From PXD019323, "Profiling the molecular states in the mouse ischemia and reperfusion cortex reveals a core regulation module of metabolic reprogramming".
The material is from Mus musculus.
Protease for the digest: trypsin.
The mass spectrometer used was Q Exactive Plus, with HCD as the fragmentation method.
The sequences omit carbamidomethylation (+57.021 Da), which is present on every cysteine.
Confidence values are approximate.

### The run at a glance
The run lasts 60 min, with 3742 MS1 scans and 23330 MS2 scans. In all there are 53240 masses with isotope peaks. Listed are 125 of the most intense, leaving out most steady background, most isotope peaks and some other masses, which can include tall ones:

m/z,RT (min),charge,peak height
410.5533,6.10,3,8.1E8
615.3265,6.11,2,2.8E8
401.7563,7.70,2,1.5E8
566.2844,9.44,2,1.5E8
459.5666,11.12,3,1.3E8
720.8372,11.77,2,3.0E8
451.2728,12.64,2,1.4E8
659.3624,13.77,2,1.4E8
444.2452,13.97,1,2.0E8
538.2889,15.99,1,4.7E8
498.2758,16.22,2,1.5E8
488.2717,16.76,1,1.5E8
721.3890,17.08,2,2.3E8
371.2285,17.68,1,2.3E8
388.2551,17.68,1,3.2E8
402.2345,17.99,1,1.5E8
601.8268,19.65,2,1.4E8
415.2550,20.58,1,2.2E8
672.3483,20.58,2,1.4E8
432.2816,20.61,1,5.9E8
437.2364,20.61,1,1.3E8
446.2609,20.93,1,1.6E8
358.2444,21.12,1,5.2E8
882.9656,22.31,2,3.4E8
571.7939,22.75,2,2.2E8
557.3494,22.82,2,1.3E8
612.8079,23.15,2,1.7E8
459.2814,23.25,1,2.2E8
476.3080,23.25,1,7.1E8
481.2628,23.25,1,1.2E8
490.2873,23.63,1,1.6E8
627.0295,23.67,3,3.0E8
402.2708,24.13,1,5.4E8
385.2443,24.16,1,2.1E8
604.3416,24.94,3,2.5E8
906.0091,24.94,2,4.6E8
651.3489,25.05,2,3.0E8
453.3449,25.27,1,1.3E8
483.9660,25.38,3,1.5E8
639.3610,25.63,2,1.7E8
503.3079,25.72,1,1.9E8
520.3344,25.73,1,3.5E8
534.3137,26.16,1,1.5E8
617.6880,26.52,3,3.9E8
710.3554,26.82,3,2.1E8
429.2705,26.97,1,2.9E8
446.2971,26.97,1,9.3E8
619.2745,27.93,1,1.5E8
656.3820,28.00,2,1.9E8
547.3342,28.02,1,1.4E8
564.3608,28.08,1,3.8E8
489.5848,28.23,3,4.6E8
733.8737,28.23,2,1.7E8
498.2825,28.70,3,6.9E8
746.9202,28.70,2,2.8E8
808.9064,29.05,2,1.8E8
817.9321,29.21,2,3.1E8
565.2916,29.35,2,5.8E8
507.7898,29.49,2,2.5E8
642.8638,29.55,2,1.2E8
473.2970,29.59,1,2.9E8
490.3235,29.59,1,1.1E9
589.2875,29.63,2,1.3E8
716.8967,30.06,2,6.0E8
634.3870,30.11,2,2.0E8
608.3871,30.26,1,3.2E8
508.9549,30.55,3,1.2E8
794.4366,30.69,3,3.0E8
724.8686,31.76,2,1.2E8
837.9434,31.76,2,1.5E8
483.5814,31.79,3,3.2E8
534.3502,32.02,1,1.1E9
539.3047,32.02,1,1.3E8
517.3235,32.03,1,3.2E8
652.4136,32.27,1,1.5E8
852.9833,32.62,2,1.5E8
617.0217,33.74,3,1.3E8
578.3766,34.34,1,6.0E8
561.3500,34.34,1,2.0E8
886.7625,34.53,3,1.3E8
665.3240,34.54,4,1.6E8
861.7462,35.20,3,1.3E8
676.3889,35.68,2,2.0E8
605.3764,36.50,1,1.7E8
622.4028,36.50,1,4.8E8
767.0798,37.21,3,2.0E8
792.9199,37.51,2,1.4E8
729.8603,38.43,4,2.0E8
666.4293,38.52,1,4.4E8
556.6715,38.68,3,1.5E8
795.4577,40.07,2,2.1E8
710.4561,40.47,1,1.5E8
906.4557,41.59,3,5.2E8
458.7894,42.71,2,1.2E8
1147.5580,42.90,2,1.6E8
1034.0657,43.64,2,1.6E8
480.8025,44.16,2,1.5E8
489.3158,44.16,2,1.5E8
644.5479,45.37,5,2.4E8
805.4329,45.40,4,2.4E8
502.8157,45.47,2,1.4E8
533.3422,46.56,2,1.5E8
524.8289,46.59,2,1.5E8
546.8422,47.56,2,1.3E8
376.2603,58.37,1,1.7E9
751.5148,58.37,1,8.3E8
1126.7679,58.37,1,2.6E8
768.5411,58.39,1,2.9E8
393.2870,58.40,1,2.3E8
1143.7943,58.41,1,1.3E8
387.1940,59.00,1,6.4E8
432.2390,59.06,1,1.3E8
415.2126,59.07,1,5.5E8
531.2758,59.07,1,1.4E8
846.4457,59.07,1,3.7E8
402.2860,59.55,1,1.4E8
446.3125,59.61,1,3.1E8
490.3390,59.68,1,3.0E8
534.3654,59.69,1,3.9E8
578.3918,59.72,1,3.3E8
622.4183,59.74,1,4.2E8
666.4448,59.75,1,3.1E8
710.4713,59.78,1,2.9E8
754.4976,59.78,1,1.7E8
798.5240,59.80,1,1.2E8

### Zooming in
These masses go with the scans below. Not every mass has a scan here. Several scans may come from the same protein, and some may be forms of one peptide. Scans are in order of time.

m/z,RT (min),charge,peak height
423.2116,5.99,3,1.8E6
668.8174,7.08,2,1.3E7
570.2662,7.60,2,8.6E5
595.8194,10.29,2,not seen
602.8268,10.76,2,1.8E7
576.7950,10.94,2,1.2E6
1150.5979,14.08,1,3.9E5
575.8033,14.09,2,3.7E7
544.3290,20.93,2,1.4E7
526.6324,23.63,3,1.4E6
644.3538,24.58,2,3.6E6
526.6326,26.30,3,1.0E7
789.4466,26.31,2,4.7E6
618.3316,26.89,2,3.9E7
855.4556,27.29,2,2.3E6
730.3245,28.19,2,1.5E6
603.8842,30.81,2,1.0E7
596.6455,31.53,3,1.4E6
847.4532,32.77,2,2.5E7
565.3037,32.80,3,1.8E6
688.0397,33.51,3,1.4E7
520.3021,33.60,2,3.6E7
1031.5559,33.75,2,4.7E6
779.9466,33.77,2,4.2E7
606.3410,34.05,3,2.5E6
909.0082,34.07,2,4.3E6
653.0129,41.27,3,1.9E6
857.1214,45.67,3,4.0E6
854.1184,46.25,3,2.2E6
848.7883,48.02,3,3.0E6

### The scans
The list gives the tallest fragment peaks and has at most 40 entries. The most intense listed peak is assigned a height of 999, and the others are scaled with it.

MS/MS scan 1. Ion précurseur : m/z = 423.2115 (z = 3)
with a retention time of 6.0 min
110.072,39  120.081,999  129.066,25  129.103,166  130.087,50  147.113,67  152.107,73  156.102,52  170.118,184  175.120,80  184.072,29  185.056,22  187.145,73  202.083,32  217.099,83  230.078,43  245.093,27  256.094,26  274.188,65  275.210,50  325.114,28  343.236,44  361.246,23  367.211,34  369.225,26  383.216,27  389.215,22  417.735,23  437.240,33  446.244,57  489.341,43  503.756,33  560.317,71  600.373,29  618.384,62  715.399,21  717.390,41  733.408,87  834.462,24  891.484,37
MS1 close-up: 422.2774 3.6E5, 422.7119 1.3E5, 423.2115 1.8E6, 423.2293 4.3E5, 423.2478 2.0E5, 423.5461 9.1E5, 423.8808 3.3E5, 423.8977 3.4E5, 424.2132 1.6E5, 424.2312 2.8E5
Interpretation: FNDGTDEKK(hib)K (confidence 0.75) / FNDGTDEK(hib)KK (confidence 0.10)
Protein: ATP synthase F(1) complex subunit alpha, mitochondrial (Atp5f1a, Q03265)
Identified fragments for the first candidate:
- immonium F, 120.08
- y1-H2O, 129.10
- y1-NH3, 130.09
- y1, 147.11
- int. ND-CO, 202.08
- int. ND, 230.08
- b2-NH3, 245.09
- y2-H2O, 343.24
- y2, 361.25
- y5 2+, 367.21
- y6 2+, 417.74
- y7-H2O 2+, 437.24
- y7 2+, 446.24
- y3, 489.34
- y8 2+, 503.76
- y4-H2O, 600.37
- y4, 618.38
- y5-H2O, 715.40
- y5, 733.41
- y6, 834.46
- y7, 891.48

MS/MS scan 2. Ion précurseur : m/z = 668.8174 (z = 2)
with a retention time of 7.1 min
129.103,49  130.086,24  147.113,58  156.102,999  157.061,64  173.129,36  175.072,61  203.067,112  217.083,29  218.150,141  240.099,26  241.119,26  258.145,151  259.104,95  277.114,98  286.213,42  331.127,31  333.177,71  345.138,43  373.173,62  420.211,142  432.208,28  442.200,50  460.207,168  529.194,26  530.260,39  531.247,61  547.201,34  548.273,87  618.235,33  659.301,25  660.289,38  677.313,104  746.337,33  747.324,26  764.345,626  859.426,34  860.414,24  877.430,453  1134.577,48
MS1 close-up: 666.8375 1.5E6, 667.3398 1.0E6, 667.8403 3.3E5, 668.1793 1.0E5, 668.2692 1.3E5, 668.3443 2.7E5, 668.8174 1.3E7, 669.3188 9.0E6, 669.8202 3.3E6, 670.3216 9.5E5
Interpretation: SDGK(lac)ISEQSDAK (confidence 0.90)
Protein: ATP synthase F(1) complex subunit alpha, mitochondrial (Atp5f1a, Q03265)
Identified fragments:
- y1-H2O, 129.10
- y1-NH3, 130.09
- y1, 147.11
- a2, 175.07
- b2, 203.07
- int. SE, 217.08
- y2, 218.15
- int. GK(lac), 258.15
- int. QSD, 331.13
- y3, 333.18
- int. DGK(lac), 373.17
- y4, 420.21
- a4, 432.21
- b4, 460.21
- y5-H2O, 530.26
- y5-NH3, 531.25
- y5, 548.27
- y6-H2O, 659.30
- y6, 677.31
- y7-H2O, 746.34
- y7-NH3, 747.32
- y7, 764.35
- y8-H2O, 859.43
- y8, 877.43
- y10, 1134.58

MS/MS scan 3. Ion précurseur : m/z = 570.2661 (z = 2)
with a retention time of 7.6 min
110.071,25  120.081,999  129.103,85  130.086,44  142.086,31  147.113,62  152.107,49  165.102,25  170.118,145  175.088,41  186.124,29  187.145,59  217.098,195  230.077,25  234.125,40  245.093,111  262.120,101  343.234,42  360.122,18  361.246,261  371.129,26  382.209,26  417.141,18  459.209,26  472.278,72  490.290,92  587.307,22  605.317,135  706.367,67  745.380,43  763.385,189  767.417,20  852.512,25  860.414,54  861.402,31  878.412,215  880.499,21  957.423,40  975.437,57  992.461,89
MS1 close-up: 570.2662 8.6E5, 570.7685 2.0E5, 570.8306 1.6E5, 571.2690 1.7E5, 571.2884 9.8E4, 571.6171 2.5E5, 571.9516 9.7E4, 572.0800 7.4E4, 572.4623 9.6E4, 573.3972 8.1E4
Interpretation: FNDGTDEK(hib)K (confidence 0.90)
Protein: ATP synthase F(1) complex subunit alpha, mitochondrial (Atp5f1a, Q03265)
Identified fragments:
- immonium F, 120.08
- y1-H2O, 129.10
- y1-NH3, 130.09
- y1, 147.11
- int. ND, 230.08
- a2, 234.13
- b2-NH3, 245.09
- b2, 262.12
- y2-H2O, 343.23
- b3-NH3, 360.12
- y2, 361.25
- b4-NH3, 417.14
- int. DEK(hib), 459.21
- y3-H2O, 472.28
- y3, 490.29
- y4-H2O, 587.31
- y4, 605.32
- y5, 706.37
- y6-H2O, 745.38
- y6, 763.39
- y7-H2O, 860.41
- y7, 878.41
- y8-NH3, 975.44
- y8, 992.46

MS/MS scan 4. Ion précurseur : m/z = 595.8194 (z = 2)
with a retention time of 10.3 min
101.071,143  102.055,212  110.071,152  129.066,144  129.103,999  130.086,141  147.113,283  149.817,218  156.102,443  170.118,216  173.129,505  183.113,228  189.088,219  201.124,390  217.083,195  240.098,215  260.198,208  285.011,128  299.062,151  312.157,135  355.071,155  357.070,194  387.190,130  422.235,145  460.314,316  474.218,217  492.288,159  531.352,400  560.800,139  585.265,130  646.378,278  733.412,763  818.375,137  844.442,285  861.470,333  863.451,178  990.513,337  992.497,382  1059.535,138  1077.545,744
Interpretation: ISEQSDAK(lac)LK (confidence 0.90)
Protein: ATP synthase F(1) complex subunit alpha, mitochondrial (Atp5f1a, Q03265)
Identified fragments:
- immonium Q, 101.07
- immonium E, 102.06
- y1-H2O, 129.10
- y1-NH3, 130.09
- y1, 147.11
- a2, 173.13
- b2-H2O, 183.11
- int. SE-CO, 189.09
- b2, 201.12
- int. SE, 217.08
- y2, 260.20
- b3-H2O, 312.16
- int. DAK(lac), 387.19
- y7-H2O 2+, 422.24
- y3, 460.31
- int. SDAK(lac), 474.22
- y4, 531.35
- y5, 646.38
- y6, 733.41
- y7-NH3, 844.44
- y7, 861.47
- y8, 990.51
- y9-H2O, 1059.54
- y9, 1077.55

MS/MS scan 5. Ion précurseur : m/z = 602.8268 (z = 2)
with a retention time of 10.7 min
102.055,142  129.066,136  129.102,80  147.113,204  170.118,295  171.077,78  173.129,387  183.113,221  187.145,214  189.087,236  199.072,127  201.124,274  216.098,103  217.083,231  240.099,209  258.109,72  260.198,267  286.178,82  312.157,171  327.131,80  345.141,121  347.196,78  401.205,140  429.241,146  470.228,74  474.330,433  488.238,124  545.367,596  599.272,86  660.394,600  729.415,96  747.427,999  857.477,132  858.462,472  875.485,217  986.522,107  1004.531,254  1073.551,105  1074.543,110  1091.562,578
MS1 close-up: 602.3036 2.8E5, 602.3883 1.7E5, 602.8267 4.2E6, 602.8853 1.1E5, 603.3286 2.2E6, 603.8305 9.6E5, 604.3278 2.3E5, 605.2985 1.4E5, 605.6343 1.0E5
Against scan 4, the neutral mass is about 14.01 Da heavier. The peaks in common include that scan's b2, y1 and y2. Moved by the same mass: scan 4's y3 to 474.33, y4 to 545.37, y5 to 660.39, y6 to 747.43, y7 to 875.49.
Interpretation: ISEQSDAK(hib)LK (confidence 0.90)
Protein: ATP synthase F(1) complex subunit alpha, mitochondrial (Atp5f1a, Q03265)
Identified fragments:
- immonium E, 102.06
- y1-H2O, 129.10
- y1, 147.11
- a2, 173.13
- b2-H2O, 183.11
- int. SE-CO, 189.09
- int. SE-H2O, 199.07
- b2, 201.12
- int. QS, 216.10
- int. SE, 217.08
- int. EQ-H2O, 240.10
- int. EQ, 258.11
- y2, 260.20
- int. AK(hib), 286.18
- b3-H2O, 312.16
- int. SEQ-H2O, 327.13
- int. SEQ, 345.14
- int. DAK(hib), 401.21
- y7-H2O 2+, 429.24
- y3, 474.33
- int. SDAK(hib), 488.24
- y4, 545.37
- y5, 660.39
- y6-H2O, 729.42
- y6, 747.43
- y7-H2O, 857.48
- y7-NH3, 858.46
- y7, 875.49
- y8-H2O, 986.52
- y8, 1004.53
- y9-H2O, 1073.55
- y9-NH3, 1074.54
- y9, 1091.56

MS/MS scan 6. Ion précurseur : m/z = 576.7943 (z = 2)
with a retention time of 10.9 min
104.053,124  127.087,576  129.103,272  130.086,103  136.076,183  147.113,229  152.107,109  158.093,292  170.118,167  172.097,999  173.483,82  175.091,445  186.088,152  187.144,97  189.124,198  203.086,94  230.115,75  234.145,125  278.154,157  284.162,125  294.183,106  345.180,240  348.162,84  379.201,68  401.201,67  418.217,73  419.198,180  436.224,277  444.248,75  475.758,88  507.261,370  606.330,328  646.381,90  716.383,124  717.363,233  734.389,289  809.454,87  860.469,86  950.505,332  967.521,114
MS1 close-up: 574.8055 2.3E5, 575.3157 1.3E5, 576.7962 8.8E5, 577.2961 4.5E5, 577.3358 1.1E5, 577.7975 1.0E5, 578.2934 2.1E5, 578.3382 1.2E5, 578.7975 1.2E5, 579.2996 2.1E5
Interpretation: AM(ox)K(lac)QVAGTMK (confidence 0.90)
Protein: ATP synthase F(1) complex subunit alpha, mitochondrial (Atp5f1a, Q03265)
Identified fragments:
- immonium M, 104.05
- y1-H2O, 129.10
- y1-NH3, 130.09
- y1, 147.11
- int. AGT, 230.12
- y2, 278.15
- y3, 379.20
- y4-H2O, 418.22
- b3, 419.20
- y4, 436.22
- y5, 507.26
- y6, 606.33
- y7-H2O, 716.38
- b6, 717.36
- y7, 734.39

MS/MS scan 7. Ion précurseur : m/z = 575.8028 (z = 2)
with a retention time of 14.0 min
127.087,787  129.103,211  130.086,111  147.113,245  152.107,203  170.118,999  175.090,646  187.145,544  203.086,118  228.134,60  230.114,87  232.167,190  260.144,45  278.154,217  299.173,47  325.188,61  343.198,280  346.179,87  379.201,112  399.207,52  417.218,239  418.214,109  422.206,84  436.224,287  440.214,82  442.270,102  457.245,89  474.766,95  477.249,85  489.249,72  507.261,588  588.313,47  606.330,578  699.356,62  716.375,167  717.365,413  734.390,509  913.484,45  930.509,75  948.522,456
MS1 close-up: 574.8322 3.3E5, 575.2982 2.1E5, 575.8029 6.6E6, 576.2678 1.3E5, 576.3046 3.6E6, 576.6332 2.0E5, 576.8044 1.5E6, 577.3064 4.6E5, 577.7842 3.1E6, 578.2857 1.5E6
Relative to scan 6, this peptide measures about 1.98 Da lighter. Shared peaks include scan 6's y1, y2, y3, y4, y5, y6 and y7. Shifted by that mass: scan 6's b3 to 417.22.
Interpretation: AMK(hib)QVAGTMK (confidence 0.90)
Protein: ATP synthase F(1) complex subunit alpha, mitochondrial (Atp5f1a, Q03265)
Identified fragments:
- y1-H2O, 129.10
- y1-NH3, 130.09
- y1, 147.11
- a2, 175.09
- b2, 203.09
- int. QV, 228.13
- int. AGT, 230.11
- y2-H2O, 260.14
- y2, 278.15
- int. QVA, 299.17
- int. K(hib)Q, 343.20
- int. MK(hib), 346.18
- y3, 379.20
- b3-H2O, 399.21
- b3, 417.22
- y4-H2O, 418.21
- y4, 436.22
- int. K(hib)QV, 442.27
- y8 2+, 474.77
- y5-H2O, 489.25
- y5, 507.26
- y6-H2O, 588.31
- y6, 606.33
- y7-H2O, 716.38
- y7-NH3, 717.37
- y7, 734.39
- y8-H2O, 930.51
- y8, 948.52

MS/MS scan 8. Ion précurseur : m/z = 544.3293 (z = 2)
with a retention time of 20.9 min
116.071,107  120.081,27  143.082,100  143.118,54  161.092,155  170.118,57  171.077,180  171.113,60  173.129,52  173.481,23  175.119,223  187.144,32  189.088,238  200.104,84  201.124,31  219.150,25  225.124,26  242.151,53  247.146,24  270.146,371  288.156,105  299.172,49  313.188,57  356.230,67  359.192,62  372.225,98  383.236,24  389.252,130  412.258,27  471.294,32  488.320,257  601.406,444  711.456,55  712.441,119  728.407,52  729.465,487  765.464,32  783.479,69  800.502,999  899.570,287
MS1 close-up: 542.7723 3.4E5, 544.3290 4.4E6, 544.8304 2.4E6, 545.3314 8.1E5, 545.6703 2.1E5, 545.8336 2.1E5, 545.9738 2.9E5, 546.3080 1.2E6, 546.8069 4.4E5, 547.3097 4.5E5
Interpretation: STVAQLVK(hib)R (confidence 0.90)
Protein: ATP synthase F(1) complex subunit alpha, mitochondrial (Atp5f1a, Q03265)
Identified fragments:
- int. VA-CO, 143.12
- a2, 161.09
- b2-H2O, 171.08
- int. VA, 171.11
- int. TV-CO, 173.13
- y1, 175.12
- b2, 189.09
- int. AQ, 200.10
- int. TV, 201.12
- int. QL, 242.15
- b3-H2O, 270.15
- b3, 288.16
- int. VAQ, 299.17
- int. AQL, 313.19
- b4, 359.19
- y2-NH3, 372.23
- y2, 389.25
- int. VAQL, 412.26
- y3-NH3, 471.29
- y3, 488.32
- y4, 601.41
- y5-NH3, 712.44
- y5, 729.47
- y6-NH3, 783.48
- y6, 800.50
- y7, 899.57

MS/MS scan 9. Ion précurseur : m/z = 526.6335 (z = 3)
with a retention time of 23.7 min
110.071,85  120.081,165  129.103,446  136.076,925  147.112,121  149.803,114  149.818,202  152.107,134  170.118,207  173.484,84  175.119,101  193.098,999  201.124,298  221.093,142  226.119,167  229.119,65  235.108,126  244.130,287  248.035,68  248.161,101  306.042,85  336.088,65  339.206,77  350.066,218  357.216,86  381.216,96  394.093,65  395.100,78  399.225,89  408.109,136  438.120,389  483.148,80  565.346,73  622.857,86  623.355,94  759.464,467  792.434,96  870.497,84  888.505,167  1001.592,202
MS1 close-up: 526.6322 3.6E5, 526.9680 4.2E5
Interpretation: GYLDKLEPSK(hib)ITK (confidence 0.80) / other (confidence 0.20)
Protein: ATP synthase F(1) complex subunit alpha, mitochondrial (Atp5f1a, Q03265), if the peptide is right
Identified fragments:
- y1-H2O, 129.10
- immonium Y, 136.08
- y1, 147.11
- a2, 193.10
- int. LD-CO, 201.12
- b2, 221.09
- int. LD, 229.12
- int. DK, 244.13
- y2, 248.16
- int. LDK, 357.22
- int. PSK(hib)-H2O, 381.22
- int. PSK(hib), 399.23
- y9 2+, 565.35
- y10 2+, 622.86
- y10 2+ isotope, 623.36
- y6, 759.46
- y7-H2O, 870.50
- y7, 888.51
- y8, 1001.59

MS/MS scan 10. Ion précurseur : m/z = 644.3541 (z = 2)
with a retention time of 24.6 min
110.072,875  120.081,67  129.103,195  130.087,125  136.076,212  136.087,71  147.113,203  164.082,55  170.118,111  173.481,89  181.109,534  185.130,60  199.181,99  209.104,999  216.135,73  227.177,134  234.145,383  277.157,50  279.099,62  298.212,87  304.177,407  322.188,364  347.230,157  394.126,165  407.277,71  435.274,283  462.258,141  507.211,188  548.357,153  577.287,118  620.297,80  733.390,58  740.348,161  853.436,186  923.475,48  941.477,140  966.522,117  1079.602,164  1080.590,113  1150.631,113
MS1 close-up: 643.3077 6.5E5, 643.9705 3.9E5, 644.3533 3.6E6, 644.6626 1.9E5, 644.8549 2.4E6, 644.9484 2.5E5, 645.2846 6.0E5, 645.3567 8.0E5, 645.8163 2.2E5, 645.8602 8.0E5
Interpretation: HALIIYDDLSK (confidence 0.99)
Protein: ATP synthase F(1) complex subunit alpha, mitochondrial (Atp5f1a, Q03265)
Identified fragments:
- immonium H, 110.07
- y1-H2O, 129.10
- y1-NH3, 130.09
- immonium Y, 136.08
- y1, 147.11
- a2, 181.11
- int. AL, 185.13
- int. LI-CO, 199.18
- b2, 209.10
- y2-H2O, 216.14
- int. LI, 227.18
- y2, 234.15
- int. IY, 277.16
- int. YD, 279.10
- int. ALI, 298.21
- b3-H2O, 304.18
- b3, 322.19
- y3, 347.23
- int. YDD, 394.13
- a4, 407.28
- b4, 435.27
- y4, 462.26
- int. IYDD, 507.21
- b5, 548.36
- y5, 577.29
- y6, 740.35
- y7, 853.44
- b8, 941.48
- y8, 966.52
- y9, 1079.60
- y10, 1150.63

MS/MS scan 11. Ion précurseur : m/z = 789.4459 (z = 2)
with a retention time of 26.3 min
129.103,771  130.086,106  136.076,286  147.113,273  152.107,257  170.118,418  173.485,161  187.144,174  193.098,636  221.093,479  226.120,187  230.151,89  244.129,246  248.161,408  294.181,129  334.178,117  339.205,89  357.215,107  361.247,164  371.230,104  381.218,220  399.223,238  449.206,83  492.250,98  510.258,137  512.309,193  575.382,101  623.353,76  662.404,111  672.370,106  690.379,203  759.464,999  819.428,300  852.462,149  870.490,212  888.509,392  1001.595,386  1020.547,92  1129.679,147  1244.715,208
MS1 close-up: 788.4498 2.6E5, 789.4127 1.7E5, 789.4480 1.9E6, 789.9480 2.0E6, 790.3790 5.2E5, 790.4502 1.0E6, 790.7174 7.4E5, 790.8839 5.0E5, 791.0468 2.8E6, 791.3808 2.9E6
Interpretation: GYLDKLEPSK(hib)ITK (confidence 0.90)
Protein: ATP synthase F(1) complex subunit alpha, mitochondrial (Atp5f1a, Q03265)
Identified fragments:
- y1-H2O, 129.10
- y1-NH3, 130.09
- immonium Y, 136.08
- y1, 147.11
- a2, 193.10
- b2, 221.09
- y2-H2O, 230.15
- int. DK, 244.13
- y2, 248.16
- b3, 334.18
- int. LDK, 357.22
- y3, 361.25
- y6-H2O 2+, 371.23
- int. PSK(hib)-H2O, 381.22
- int. PSK(hib), 399.22
- b4, 449.21
- int. PSK(hib)I, 512.31
- y4, 575.38
- y5, 662.40
- b6-H2O, 672.37
- b6, 690.38
- y6, 759.46
- b7, 819.43
- y7-H2O, 870.49
- y7, 888.51
- y8, 1001.60
- y9, 1129.68
- y10, 1244.72

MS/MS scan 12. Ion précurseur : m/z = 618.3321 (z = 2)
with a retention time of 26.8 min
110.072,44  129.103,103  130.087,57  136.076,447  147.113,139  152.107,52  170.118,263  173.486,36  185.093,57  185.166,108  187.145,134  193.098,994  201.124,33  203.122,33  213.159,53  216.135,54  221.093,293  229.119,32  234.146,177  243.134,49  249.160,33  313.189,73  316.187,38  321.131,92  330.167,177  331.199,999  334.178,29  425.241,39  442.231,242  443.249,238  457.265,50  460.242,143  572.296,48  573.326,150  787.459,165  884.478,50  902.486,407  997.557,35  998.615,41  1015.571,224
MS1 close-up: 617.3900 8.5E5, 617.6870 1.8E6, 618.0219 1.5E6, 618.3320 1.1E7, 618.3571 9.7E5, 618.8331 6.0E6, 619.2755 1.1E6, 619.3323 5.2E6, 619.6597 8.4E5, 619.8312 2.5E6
Against scan 11, this peptide measures about 342.23 Da lighter. Recurring here: that scan's b2, b3 and y1. Moved by the same mass: scan 11's y9 to 787.46 (y6 here), y10 to 902.49 (y7 here).
Interpretation: GYLDK(hib)LEPSK (confidence 0.90)
Protein: ATP synthase F(1) complex subunit alpha, mitochondrial (Atp5f1a, Q03265)
Identified fragments:
- y1-H2O, 129.10
- y1-NH3, 130.09
- immonium Y, 136.08
- y1, 147.11
- int. PS, 185.09
- a2, 193.10
- int. LD-CO, 201.12
- y2-H2O, 216.14
- b2, 221.09
- int. LD, 229.12
- y2, 234.15
- int. LE, 243.13
- y3-H2O, 313.19
- int. DK(hib), 330.17
- y3, 331.20
- b3, 334.18
- y4-H2O, 442.23
- int. LDK(hib), 443.25
- int. K(hib)LE, 457.27
- y4, 460.24
- int. DK(hib)LE, 572.30
- y5, 573.33
- y6, 787.46
- y7-H2O, 884.48
- y7, 902.49
- y8-H2O, 997.56
- y8, 1015.57

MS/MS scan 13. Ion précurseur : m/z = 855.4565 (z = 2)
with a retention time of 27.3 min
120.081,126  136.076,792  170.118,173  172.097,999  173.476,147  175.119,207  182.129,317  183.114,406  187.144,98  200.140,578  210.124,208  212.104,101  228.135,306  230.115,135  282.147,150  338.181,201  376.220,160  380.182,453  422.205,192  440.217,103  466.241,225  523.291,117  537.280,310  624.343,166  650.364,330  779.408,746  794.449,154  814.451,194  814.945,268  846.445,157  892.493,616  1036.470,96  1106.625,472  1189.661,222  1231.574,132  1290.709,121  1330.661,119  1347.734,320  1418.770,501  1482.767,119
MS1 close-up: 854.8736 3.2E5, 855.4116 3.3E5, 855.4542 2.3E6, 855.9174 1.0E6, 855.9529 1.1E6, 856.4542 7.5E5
Interpretation: QVAGTM(ox)K(hib)LELAQYR (confidence 0.90)
Protein: ATP synthase F(1) complex subunit alpha, mitochondrial (Atp5f1a, Q03265)
Identified fragments:
- immonium Y, 136.08
- y1, 175.12
- a2, 200.14
- b2-H2O, 210.12
- int. AGT-H2O, 212.10
- b2, 228.14
- int. AGT, 230.12
- b3-NH3, 282.15
- y2, 338.18
- b5-NH3, 440.22
- y3, 466.24
- y4, 537.28
- y5, 650.36
- y6, 779.41
- p-H2O 2+, 846.45
- y7, 892.49
- y8, 1106.63
- y9-CH4SO, 1189.66
- y10-CH4SO, 1290.71
- y11-CH4SO, 1347.73
- y12-CH4SO, 1418.77
- y12, 1482.77

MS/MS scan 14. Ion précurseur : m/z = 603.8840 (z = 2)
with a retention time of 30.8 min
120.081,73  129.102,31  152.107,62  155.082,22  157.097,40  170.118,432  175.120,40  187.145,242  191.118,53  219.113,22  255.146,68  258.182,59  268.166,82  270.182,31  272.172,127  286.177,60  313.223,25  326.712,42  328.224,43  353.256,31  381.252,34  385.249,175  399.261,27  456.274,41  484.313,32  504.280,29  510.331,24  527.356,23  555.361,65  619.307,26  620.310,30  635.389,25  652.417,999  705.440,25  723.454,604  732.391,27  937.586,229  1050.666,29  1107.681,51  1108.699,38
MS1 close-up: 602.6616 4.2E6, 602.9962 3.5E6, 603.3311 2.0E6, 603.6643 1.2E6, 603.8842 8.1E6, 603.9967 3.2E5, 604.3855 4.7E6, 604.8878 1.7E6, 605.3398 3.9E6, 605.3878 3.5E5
Interpretation: VGLK(hib)APGIIPR (confidence 0.90)
Protein: ATP synthase F(1) complex subunit alpha, mitochondrial (Atp5f1a, Q03265)
Identified fragments:
- a2, 129.10
- int. PG, 155.08
- b2, 157.10
- y1, 175.12
- y2-NH3, 255.15
- int. K(hib)A-CO, 258.18
- int. PGI, 268.17
- b3, 270.18
- y2, 272.17
- int. K(hib)A, 286.18
- y6 2+, 326.71
- int. LK(hib), 328.22
- int. PGII, 381.25
- int. LK(hib)A, 399.26
- b4, 484.31
- y5, 555.36
- y6-NH3, 635.39
- y6, 652.42
- y7, 723.45
- y8, 937.59
- y9, 1050.67
- y10, 1107.68

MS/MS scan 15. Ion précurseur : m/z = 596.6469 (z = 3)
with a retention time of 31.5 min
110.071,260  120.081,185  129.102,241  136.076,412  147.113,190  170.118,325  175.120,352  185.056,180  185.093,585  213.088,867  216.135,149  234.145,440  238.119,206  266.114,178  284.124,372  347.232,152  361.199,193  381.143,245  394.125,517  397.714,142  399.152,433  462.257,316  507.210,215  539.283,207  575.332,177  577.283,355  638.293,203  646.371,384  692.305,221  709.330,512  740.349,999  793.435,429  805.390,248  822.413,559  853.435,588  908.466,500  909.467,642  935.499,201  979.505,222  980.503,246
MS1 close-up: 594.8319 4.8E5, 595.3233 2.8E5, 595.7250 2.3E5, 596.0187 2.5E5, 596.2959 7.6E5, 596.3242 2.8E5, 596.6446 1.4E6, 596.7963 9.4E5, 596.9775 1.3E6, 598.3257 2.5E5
Relative to scan 10, the neutral mass is about 500.23 Da heavier. Recurring here: that scan's y1, y2, y3, y4, y5, y6 and y7. Shifted by that mass: that scan's b2 to 709.33 (b6 here), b3 to 822.41 (b7 here), b4 to 935.50 (b8 here).
Interpretation: DNGK(hib)HALIIYDDLSK (confidence 0.90)
Protein: ATP synthase F(1) complex subunit alpha, mitochondrial (Atp5f1a, Q03265)
Identified fragments:
- immonium H, 110.07
- y1-H2O, 129.10
- immonium Y, 136.08
- y1, 147.11
- y2-H2O, 216.14
- y2, 234.15
- y3, 347.23
- int. YDD, 394.13
- y4, 462.26
- int. IYDD, 507.21
- y5, 577.28
- b5, 638.29
- b6-NH3, 692.31
- b6, 709.33
- y6, 740.35
- b7-NH3, 805.39
- b7, 822.41
- y7, 853.44
- b8, 935.50

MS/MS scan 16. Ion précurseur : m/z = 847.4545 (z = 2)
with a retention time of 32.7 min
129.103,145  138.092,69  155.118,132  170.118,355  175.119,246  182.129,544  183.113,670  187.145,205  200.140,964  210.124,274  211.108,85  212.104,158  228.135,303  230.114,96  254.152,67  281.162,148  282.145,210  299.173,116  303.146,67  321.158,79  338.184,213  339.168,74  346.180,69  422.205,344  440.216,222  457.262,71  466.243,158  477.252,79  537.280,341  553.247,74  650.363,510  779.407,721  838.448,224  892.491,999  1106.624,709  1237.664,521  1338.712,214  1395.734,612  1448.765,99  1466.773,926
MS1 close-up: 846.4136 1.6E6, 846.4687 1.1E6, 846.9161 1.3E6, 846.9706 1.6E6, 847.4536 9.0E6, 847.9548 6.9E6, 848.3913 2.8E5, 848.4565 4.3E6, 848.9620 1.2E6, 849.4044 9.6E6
Relative to scan 13, the neutral mass is about 16.00 Da lighter. Recurring here: scan 13's y1, y2, y3, y4, y5, y6, y7 and y8. Moved by the same mass: that scan's y12 to 1466.77.
Interpretation: QVAGTMK(hib)LELAQYR (confidence 0.90)
Protein: ATP synthase F(1) complex subunit alpha, mitochondrial (Atp5f1a, Q03265)
Identified fragments:
- y1, 175.12
- a2, 200.14
- b2-H2O, 210.12
- b2-NH3, 211.11
- int. AGT-H2O, 212.10
- b2, 228.14
- int. AGT, 230.11
- b3-H2O, 281.16
- b3-NH3, 282.15
- b3, 299.17
- y2-NH3, 321.16
- y2, 338.18
- b4-NH3, 339.17
- int. MK(hib), 346.18
- b5-NH3, 440.22
- y3, 466.24
- y4, 537.28
- y5, 650.36
- y6, 779.41
- p-H2O 2+, 838.45
- y7, 892.49
- y8, 1106.62
- y9, 1237.66
- y10, 1338.71
- y11, 1395.73
- y12-H2O, 1448.77
- y12, 1466.77

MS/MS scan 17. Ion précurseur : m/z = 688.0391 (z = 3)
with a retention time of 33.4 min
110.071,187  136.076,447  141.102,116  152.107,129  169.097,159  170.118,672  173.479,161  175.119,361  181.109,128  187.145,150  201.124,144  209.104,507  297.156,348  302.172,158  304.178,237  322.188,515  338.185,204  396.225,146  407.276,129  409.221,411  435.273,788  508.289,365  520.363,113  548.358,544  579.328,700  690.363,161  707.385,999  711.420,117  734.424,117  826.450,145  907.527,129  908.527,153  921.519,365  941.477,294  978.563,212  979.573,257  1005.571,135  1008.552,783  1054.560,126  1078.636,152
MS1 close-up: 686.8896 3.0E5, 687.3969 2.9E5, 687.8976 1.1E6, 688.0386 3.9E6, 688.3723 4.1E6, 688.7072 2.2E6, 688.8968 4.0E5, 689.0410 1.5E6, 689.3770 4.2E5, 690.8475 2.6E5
Compared with scan 10, the neutral mass is about 774.40 Da heavier. The peaks in common include scan 10's b2, b3, b4, b5 and b8. Moved by the same mass: that scan's y1 to 921.52 (y7 here), y2 to 1008.55 (y8 here).
Interpretation: HALIIYDDLSK(hib)QAVAYR (confidence 0.90)
Protein: ATP synthase F(1) complex subunit alpha, mitochondrial (Atp5f1a, Q03265)
Identified fragments:
- immonium H, 110.07
- immonium Y, 136.08
- y1, 175.12
- a2, 181.11
- int. LS, 201.12
- b2, 209.10
- int. SK(hib), 302.17
- b3-H2O, 304.18
- b3, 322.19
- y2, 338.19
- a4, 407.28
- y3, 409.22
- b4, 435.27
- y4, 508.29
- a5, 520.36
- b5, 548.36
- y5, 579.33
- y6-NH3, 690.36
- y6, 707.39
- b6, 711.42
- b7, 826.45
- y7, 921.52
- b8, 941.48
- y8, 1008.55
- b9, 1054.56

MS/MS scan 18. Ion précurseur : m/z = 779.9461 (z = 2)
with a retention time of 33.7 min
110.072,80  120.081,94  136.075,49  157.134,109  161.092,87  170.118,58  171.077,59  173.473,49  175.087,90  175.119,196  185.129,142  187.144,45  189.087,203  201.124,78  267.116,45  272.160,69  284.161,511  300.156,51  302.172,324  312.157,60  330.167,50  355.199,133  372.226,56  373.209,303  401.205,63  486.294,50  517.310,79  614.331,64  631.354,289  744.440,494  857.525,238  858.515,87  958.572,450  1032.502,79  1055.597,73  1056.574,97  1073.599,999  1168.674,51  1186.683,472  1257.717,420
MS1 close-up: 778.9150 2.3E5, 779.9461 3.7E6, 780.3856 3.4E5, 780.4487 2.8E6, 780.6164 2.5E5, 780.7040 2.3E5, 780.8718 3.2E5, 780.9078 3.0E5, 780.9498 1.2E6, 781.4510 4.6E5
Interpretation: TSIAIDTIINQK(hib)R (confidence 0.90)
Protein: ATP synthase F(1) complex subunit alpha, mitochondrial (Atp5f1a, Q03265)
Identified fragments:
- int. IA-CO, 157.13
- a2, 161.09
- b2-H2O, 171.08
- y1, 175.12
- int. IA, 185.13
- b2, 189.09
- int. SI, 201.12
- int. SIA, 272.16
- b3-H2O, 284.16
- int. AID, 300.16
- b3, 302.17
- int. IDT-H2O, 312.16
- int. IDT, 330.17
- b4-H2O, 355.20
- y2-NH3, 372.23
- b4, 373.21
- int. AIDT, 401.21
- b5, 486.29
- y3, 517.31
- y4-NH3, 614.33
- y4, 631.35
- y5, 744.44
- y6, 857.53
- y7, 958.57
- y8-H2O, 1055.60
- y8-NH3, 1056.57
- y8, 1073.60
- y9-H2O, 1168.67
- y9, 1186.68
- y10, 1257.72

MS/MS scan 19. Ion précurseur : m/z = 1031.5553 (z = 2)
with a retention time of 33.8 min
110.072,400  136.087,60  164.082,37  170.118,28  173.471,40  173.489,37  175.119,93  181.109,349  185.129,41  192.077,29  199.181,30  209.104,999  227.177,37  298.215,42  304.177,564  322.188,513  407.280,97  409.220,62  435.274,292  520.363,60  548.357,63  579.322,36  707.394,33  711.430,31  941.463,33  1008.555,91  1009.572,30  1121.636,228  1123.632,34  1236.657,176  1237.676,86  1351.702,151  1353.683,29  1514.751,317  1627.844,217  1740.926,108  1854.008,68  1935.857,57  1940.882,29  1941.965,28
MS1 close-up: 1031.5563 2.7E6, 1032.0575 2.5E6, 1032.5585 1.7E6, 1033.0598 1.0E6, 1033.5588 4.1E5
Same neutral mass as scan 17, in a different charge state and at about the same time. The peaks in common include that scan's b5, b6, b8, y1, y3, y5, y6 and y8.
Interpretation: HALIIYDDLSK(hib)QAVAYR (confidence 0.85) / other (confidence 0.15)
Protein: ATP synthase F(1) complex subunit alpha, mitochondrial (Atp5f1a, Q03265)
Identified fragments:
- immonium H, 110.07
- y1, 175.12
- a2, 181.11
- int. AL, 185.13
- int. LI-CO, 199.18
- b2, 209.10
- int. LI, 227.18
- int. ALI, 298.22
- b3-H2O, 304.18
- b3, 322.19
- a4, 407.28
- y3, 409.22
- b4, 435.27
- a5, 520.36
- b5, 548.36
- y5, 579.32
- y6, 707.39
- b6, 711.43
- b8, 941.46
- y8, 1008.56
- y9, 1121.64
- y10, 1236.66
- y11, 1351.70
- y12, 1514.75
- y13, 1627.84
- y14, 1740.93
- y15, 1854.01

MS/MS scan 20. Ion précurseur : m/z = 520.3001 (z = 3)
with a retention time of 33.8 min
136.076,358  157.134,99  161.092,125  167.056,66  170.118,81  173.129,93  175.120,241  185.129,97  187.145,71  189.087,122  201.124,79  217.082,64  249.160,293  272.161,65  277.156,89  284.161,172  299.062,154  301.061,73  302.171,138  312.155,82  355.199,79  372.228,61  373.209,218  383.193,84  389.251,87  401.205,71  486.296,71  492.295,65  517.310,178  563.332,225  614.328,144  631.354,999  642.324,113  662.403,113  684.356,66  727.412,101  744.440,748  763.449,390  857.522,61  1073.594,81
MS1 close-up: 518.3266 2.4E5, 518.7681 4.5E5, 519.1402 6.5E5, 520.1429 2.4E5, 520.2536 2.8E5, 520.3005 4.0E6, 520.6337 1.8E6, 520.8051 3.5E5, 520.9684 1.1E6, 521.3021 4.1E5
The same neutral mass as scan 18, at another charge and at about the same time. The peaks in common include scan 18's b4, b5, y1, y3, y4, y5, y6 and y8.
Interpretation: TSIAIDTIINQK(hib)R (confidence 0.90)
Protein: ATP synthase F(1) complex subunit alpha, mitochondrial (Atp5f1a, Q03265)
Identified fragments:
- int. IA-CO, 157.13
- a2, 161.09
- int. SI-CO, 173.13
- y1, 175.12
- int. IA, 185.13
- b2, 189.09
- int. SI, 201.12
- int. DT, 217.08
- int. SIA, 272.16
- b3-H2O, 284.16
- b3, 302.17
- b4-H2O, 355.20
- y2-NH3, 372.23
- b4, 373.21
- y2, 389.25
- int. AIDT, 401.21
- b5, 486.30
- y3, 517.31
- y4-NH3, 614.33
- y4, 631.35
- b7-H2O, 684.36
- y5-NH3, 727.41
- y5, 744.44
- y6, 857.52
- y8, 1073.59

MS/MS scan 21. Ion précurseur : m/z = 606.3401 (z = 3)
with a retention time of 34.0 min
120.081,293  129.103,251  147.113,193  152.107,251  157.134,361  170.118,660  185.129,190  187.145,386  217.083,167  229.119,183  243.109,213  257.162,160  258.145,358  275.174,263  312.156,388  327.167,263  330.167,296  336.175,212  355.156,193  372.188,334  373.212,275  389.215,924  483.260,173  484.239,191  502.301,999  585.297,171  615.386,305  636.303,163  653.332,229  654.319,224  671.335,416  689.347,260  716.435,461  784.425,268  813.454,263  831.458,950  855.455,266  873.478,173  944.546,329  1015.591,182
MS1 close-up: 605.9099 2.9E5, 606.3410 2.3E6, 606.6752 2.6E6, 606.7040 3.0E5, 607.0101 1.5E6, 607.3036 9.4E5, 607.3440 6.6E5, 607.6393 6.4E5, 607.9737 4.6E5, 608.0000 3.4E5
Interpretation: QTGK(hib)TSIAIDTIINQK (confidence 0.90)
Protein: ATP synthase F(1) complex subunit alpha, mitochondrial (Atp5f1a, Q03265)
Identified fragments:
- y1-H2O, 129.10
- y1, 147.11
- int. IA-CO, 157.13
- int. IA, 185.13
- int. DT, 217.08
- int. ID, 229.12
- int. NQ, 243.11
- y2-H2O, 257.16
- y2-NH3, 258.15
- y2, 275.17
- int. IDT-H2O, 312.16
- int. IDT, 330.17
- b6-H2O 2+, 336.18
- y3-NH3, 372.19
- int. TGK(hib), 373.21
- y3, 389.22
- b4-H2O, 483.26
- b4-NH3, 484.24
- y4, 502.30
- b5-NH3, 585.30
- y5, 615.39
- b6-H2O, 671.34
- b6, 689.35
- y6, 716.44
- b7-H2O, 784.43
- y7-H2O, 813.45
- y7, 831.46
- b8-H2O, 855.46
- b8, 873.48
- y8, 944.55
- y9, 1015.59

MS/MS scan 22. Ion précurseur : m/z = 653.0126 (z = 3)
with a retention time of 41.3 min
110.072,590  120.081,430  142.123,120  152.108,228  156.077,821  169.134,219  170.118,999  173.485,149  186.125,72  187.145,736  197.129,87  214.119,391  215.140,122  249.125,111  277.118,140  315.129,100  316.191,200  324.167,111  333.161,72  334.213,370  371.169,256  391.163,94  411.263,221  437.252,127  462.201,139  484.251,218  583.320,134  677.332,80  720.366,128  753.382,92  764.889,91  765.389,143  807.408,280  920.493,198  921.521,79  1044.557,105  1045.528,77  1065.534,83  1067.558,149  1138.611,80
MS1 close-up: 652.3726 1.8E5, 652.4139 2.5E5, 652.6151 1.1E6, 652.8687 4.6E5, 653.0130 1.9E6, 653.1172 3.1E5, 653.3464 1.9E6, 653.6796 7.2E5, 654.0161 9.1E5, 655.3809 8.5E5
Interpretation: ITK(hib)FENAFLSHVISQH (confidence 0.90)
Protein: ATP synthase F(1) complex subunit alpha, mitochondrial (Atp5f1a, Q03265)
Identified fragments:
- immonium H, 110.07
- immonium F, 120.08
- y1, 156.08
- a2, 187.15
- b2-H2O, 197.13
- b2, 215.14
- int. FE-CO, 249.13
- int. FE, 277.12
- int. ENA, 315.13
- int. SHV, 324.17
- y3, 371.17
- int. FEN, 391.16
- b3-H2O, 411.26
- int. LSHV, 437.25
- int. FENA, 462.20
- y4, 484.25
- y5, 583.32
- y6, 720.37
- y13 2+, 764.89
- y13 2+ isotope, 765.39
- y7, 807.41
- y8, 920.49
- y9, 1067.56
- y10, 1138.61

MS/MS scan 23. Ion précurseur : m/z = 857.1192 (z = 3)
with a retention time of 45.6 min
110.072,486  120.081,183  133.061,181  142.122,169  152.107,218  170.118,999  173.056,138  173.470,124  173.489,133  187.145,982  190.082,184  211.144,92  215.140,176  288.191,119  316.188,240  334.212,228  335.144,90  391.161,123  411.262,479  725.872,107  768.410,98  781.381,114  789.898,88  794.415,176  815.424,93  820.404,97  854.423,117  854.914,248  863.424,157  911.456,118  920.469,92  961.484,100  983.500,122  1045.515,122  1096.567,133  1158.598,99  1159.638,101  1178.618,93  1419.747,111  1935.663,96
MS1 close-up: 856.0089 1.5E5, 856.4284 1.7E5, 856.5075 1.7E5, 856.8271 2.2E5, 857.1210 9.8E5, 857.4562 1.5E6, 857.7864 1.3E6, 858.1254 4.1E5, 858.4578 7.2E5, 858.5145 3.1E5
Interpretation: ITK(hib)FENAFLSHVISQHQSLLGN (confidence 0.40) / other (confidence 0.60)
Protein: ATP synthase F(1) complex subunit alpha, mitochondrial (Atp5f1a, Q03265), if the peptide is right
Identified fragments:
- immonium H, 110.07
- immonium F, 120.08
- y1, 133.06
- y2-NH3, 173.06
- a2, 187.15
- y2, 190.08
- b2, 215.14
- int. TK(hib)-CO, 288.19
- int. TK(hib), 316.19
- int. FEN, 391.16
- b3-H2O, 411.26
- y7, 768.41
- b16-NH3 2+, 961.48
- y9, 983.50
- y10, 1096.57
- y11-NH3, 1178.62
- y13, 1419.75

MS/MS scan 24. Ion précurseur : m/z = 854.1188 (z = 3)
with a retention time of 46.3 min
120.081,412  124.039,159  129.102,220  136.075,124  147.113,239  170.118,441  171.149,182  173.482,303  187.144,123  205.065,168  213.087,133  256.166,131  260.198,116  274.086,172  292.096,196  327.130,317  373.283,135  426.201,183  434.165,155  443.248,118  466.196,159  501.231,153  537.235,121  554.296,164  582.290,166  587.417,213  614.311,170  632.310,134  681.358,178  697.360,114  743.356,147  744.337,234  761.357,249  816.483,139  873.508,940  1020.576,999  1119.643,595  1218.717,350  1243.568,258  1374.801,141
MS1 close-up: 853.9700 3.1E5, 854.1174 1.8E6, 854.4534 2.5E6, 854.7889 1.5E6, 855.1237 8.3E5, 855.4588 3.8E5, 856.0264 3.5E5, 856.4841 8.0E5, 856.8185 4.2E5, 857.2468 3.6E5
Interpretation: GM(ox)SLNLEPDNVGVVVFGNDK(hib)LIK (confidence 0.90)
Protein: ATP synthase F(1) complex subunit alpha, mitochondrial (Atp5f1a, Q03265)
Identified fragments:
- immonium F, 120.08
- y1-H2O, 129.10
- y1, 147.11
- y3 2+, 187.14
- b2, 205.07
- int. PD, 213.09
- int. VGV, 256.17
- y2, 260.20
- b3-H2O, 274.09
- b3, 292.10
- int. PDN, 327.13
- y3, 373.28
- int. PDNV, 426.20
- int. DK(hib)L, 443.25
- int. GNDK(hib), 501.23
- int. PDNVGV, 582.29
- y4, 587.42
- b6, 632.31
- b7, 761.36
- y6, 816.48
- y7, 873.51
- y8, 1020.58
- y9, 1119.64
- y10, 1218.72
- b12, 1243.57
- y12, 1374.80

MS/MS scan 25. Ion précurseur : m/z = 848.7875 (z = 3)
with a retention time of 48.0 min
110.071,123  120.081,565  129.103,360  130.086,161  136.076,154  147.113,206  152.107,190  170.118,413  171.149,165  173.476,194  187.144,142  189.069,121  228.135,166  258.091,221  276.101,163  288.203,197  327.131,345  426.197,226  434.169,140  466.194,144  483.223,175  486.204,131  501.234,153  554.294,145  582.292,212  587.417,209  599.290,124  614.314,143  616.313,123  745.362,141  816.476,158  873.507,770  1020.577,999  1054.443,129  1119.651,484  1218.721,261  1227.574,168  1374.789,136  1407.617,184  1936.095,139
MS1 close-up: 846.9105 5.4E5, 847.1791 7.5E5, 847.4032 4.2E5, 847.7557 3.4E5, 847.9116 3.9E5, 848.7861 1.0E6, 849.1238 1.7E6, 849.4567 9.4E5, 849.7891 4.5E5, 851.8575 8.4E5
Against scan 24, this peptide measures about 15.99 Da lighter. Shared peaks include that scan's y3 2+, y4, y6, y7, y8, y9, y10 and y12. Moved by the same mass: that scan's b2 to 189.07, b3 to 276.10, b6 to 616.31, b7 to 745.36, b12 to 1227.57.
Interpretation: GMSLNLEPDNVGVVVFGNDK(hib)LIK (confidence 0.90)
Protein: ATP synthase F(1) complex subunit alpha, mitochondrial (Atp5f1a, Q03265)
Identified fragments:
- immonium F, 120.08
- y1-H2O, 129.10
- y1-NH3, 130.09
- y1, 147.11
- y3 2+, 187.14
- b2, 189.07
- int. LN, 228.14
- b3-H2O, 258.09
- b3, 276.10
- int. PDN, 327.13
- int. PDNV, 426.20
- int. FGND, 434.17
- int. PDNVG, 483.22
- b5-NH3, 486.20
- int. GNDK(hib), 501.23
- int. PDNVGV, 582.29
- y4, 587.42
- b6-NH3, 599.29
- b6, 616.31
- b7, 745.36
- y6, 816.48
- y7, 873.51
- y8, 1020.58
- b10-NH3, 1054.44
- y9, 1119.65
- y10, 1218.72
- b12, 1227.57
- y12, 1374.79

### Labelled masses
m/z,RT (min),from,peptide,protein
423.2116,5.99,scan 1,FNDGTDEKK(hib)K (site uncertain),Atp5f1a
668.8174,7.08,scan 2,SDGK(lac)ISEQSDAK,Atp5f1a
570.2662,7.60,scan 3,FNDGTDEK(hib)K,Atp5f1a
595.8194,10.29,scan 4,ISEQSDAK(lac)LK,Atp5f1a
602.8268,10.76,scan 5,ISEQSDAK(hib)LK,Atp5f1a
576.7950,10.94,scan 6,AM(ox)K(lac)QVAGTMK,Atp5f1a
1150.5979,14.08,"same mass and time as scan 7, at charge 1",AMK(hib)QVAGTMK,Atp5f1a
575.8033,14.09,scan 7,AMK(hib)QVAGTMK,Atp5f1a
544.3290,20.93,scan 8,STVAQLVK(hib)R,Atp5f1a
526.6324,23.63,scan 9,GYLDKLEPSK(hib)ITK (uncertain),"Atp5f1a, if the peptide is right"
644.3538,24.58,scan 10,HALIIYDDLSK,Atp5f1a
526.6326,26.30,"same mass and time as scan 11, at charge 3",GYLDKLEPSK(hib)ITK,Atp5f1a
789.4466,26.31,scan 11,GYLDKLEPSK(hib)ITK,Atp5f1a
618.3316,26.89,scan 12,GYLDK(hib)LEPSK,Atp5f1a
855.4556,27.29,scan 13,QVAGTM(ox)K(hib)LELAQYR,Atp5f1a
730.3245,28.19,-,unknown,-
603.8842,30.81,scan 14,VGLK(hib)APGIIPR,Atp5f1a
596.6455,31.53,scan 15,DNGK(hib)HALIIYDDLSK,Atp5f1a
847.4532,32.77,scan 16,QVAGTMK(hib)LELAQYR,Atp5f1a
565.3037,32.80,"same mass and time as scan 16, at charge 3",QVAGTMK(hib)LELAQYR,Atp5f1a
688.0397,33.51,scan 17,HALIIYDDLSK(hib)QAVAYR,Atp5f1a
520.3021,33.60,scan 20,TSIAIDTIINQK(hib)R,Atp5f1a
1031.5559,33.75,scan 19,HALIIYDDLSK(hib)QAVAYR,Atp5f1a
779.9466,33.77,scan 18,TSIAIDTIINQK(hib)R,Atp5f1a
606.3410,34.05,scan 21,QTGK(hib)TSIAIDTIINQK,Atp5f1a
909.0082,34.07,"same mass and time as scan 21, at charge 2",QTGK(hib)TSIAIDTIINQK,Atp5f1a
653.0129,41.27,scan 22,ITK(hib)FENAFLSHVISQH,Atp5f1a
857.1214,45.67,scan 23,ITK(hib)FENAFLSHVISQHQSLLGN (only a guess),"Atp5f1a, if the peptide is right"
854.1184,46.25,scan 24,GM(ox)SLNLEPDNVGVVVFGNDK(hib)LIK,Atp5f1a
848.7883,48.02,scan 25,GMSLNLEPDNVGVVVFGNDK(hib)LIK,Atp5f1a

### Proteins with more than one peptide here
- Scans 1, 2, 3, 4, 5, 6, 7, 8, 10, 11, 12, 13, 14, 15, 16, 17, 18, 19, 20, 21, 22, 24 and 25: 17 peptides of ATP synthase F(1) complex subunit alpha, mitochondrial (Atp5f1a, Q03265). These scans cover residues 104-126, 172-182, 215-241, 254-262, 302-322, 425-441, 494-519 and 528-541 of its 553 residues. Scans 9 and 23 may belong here too.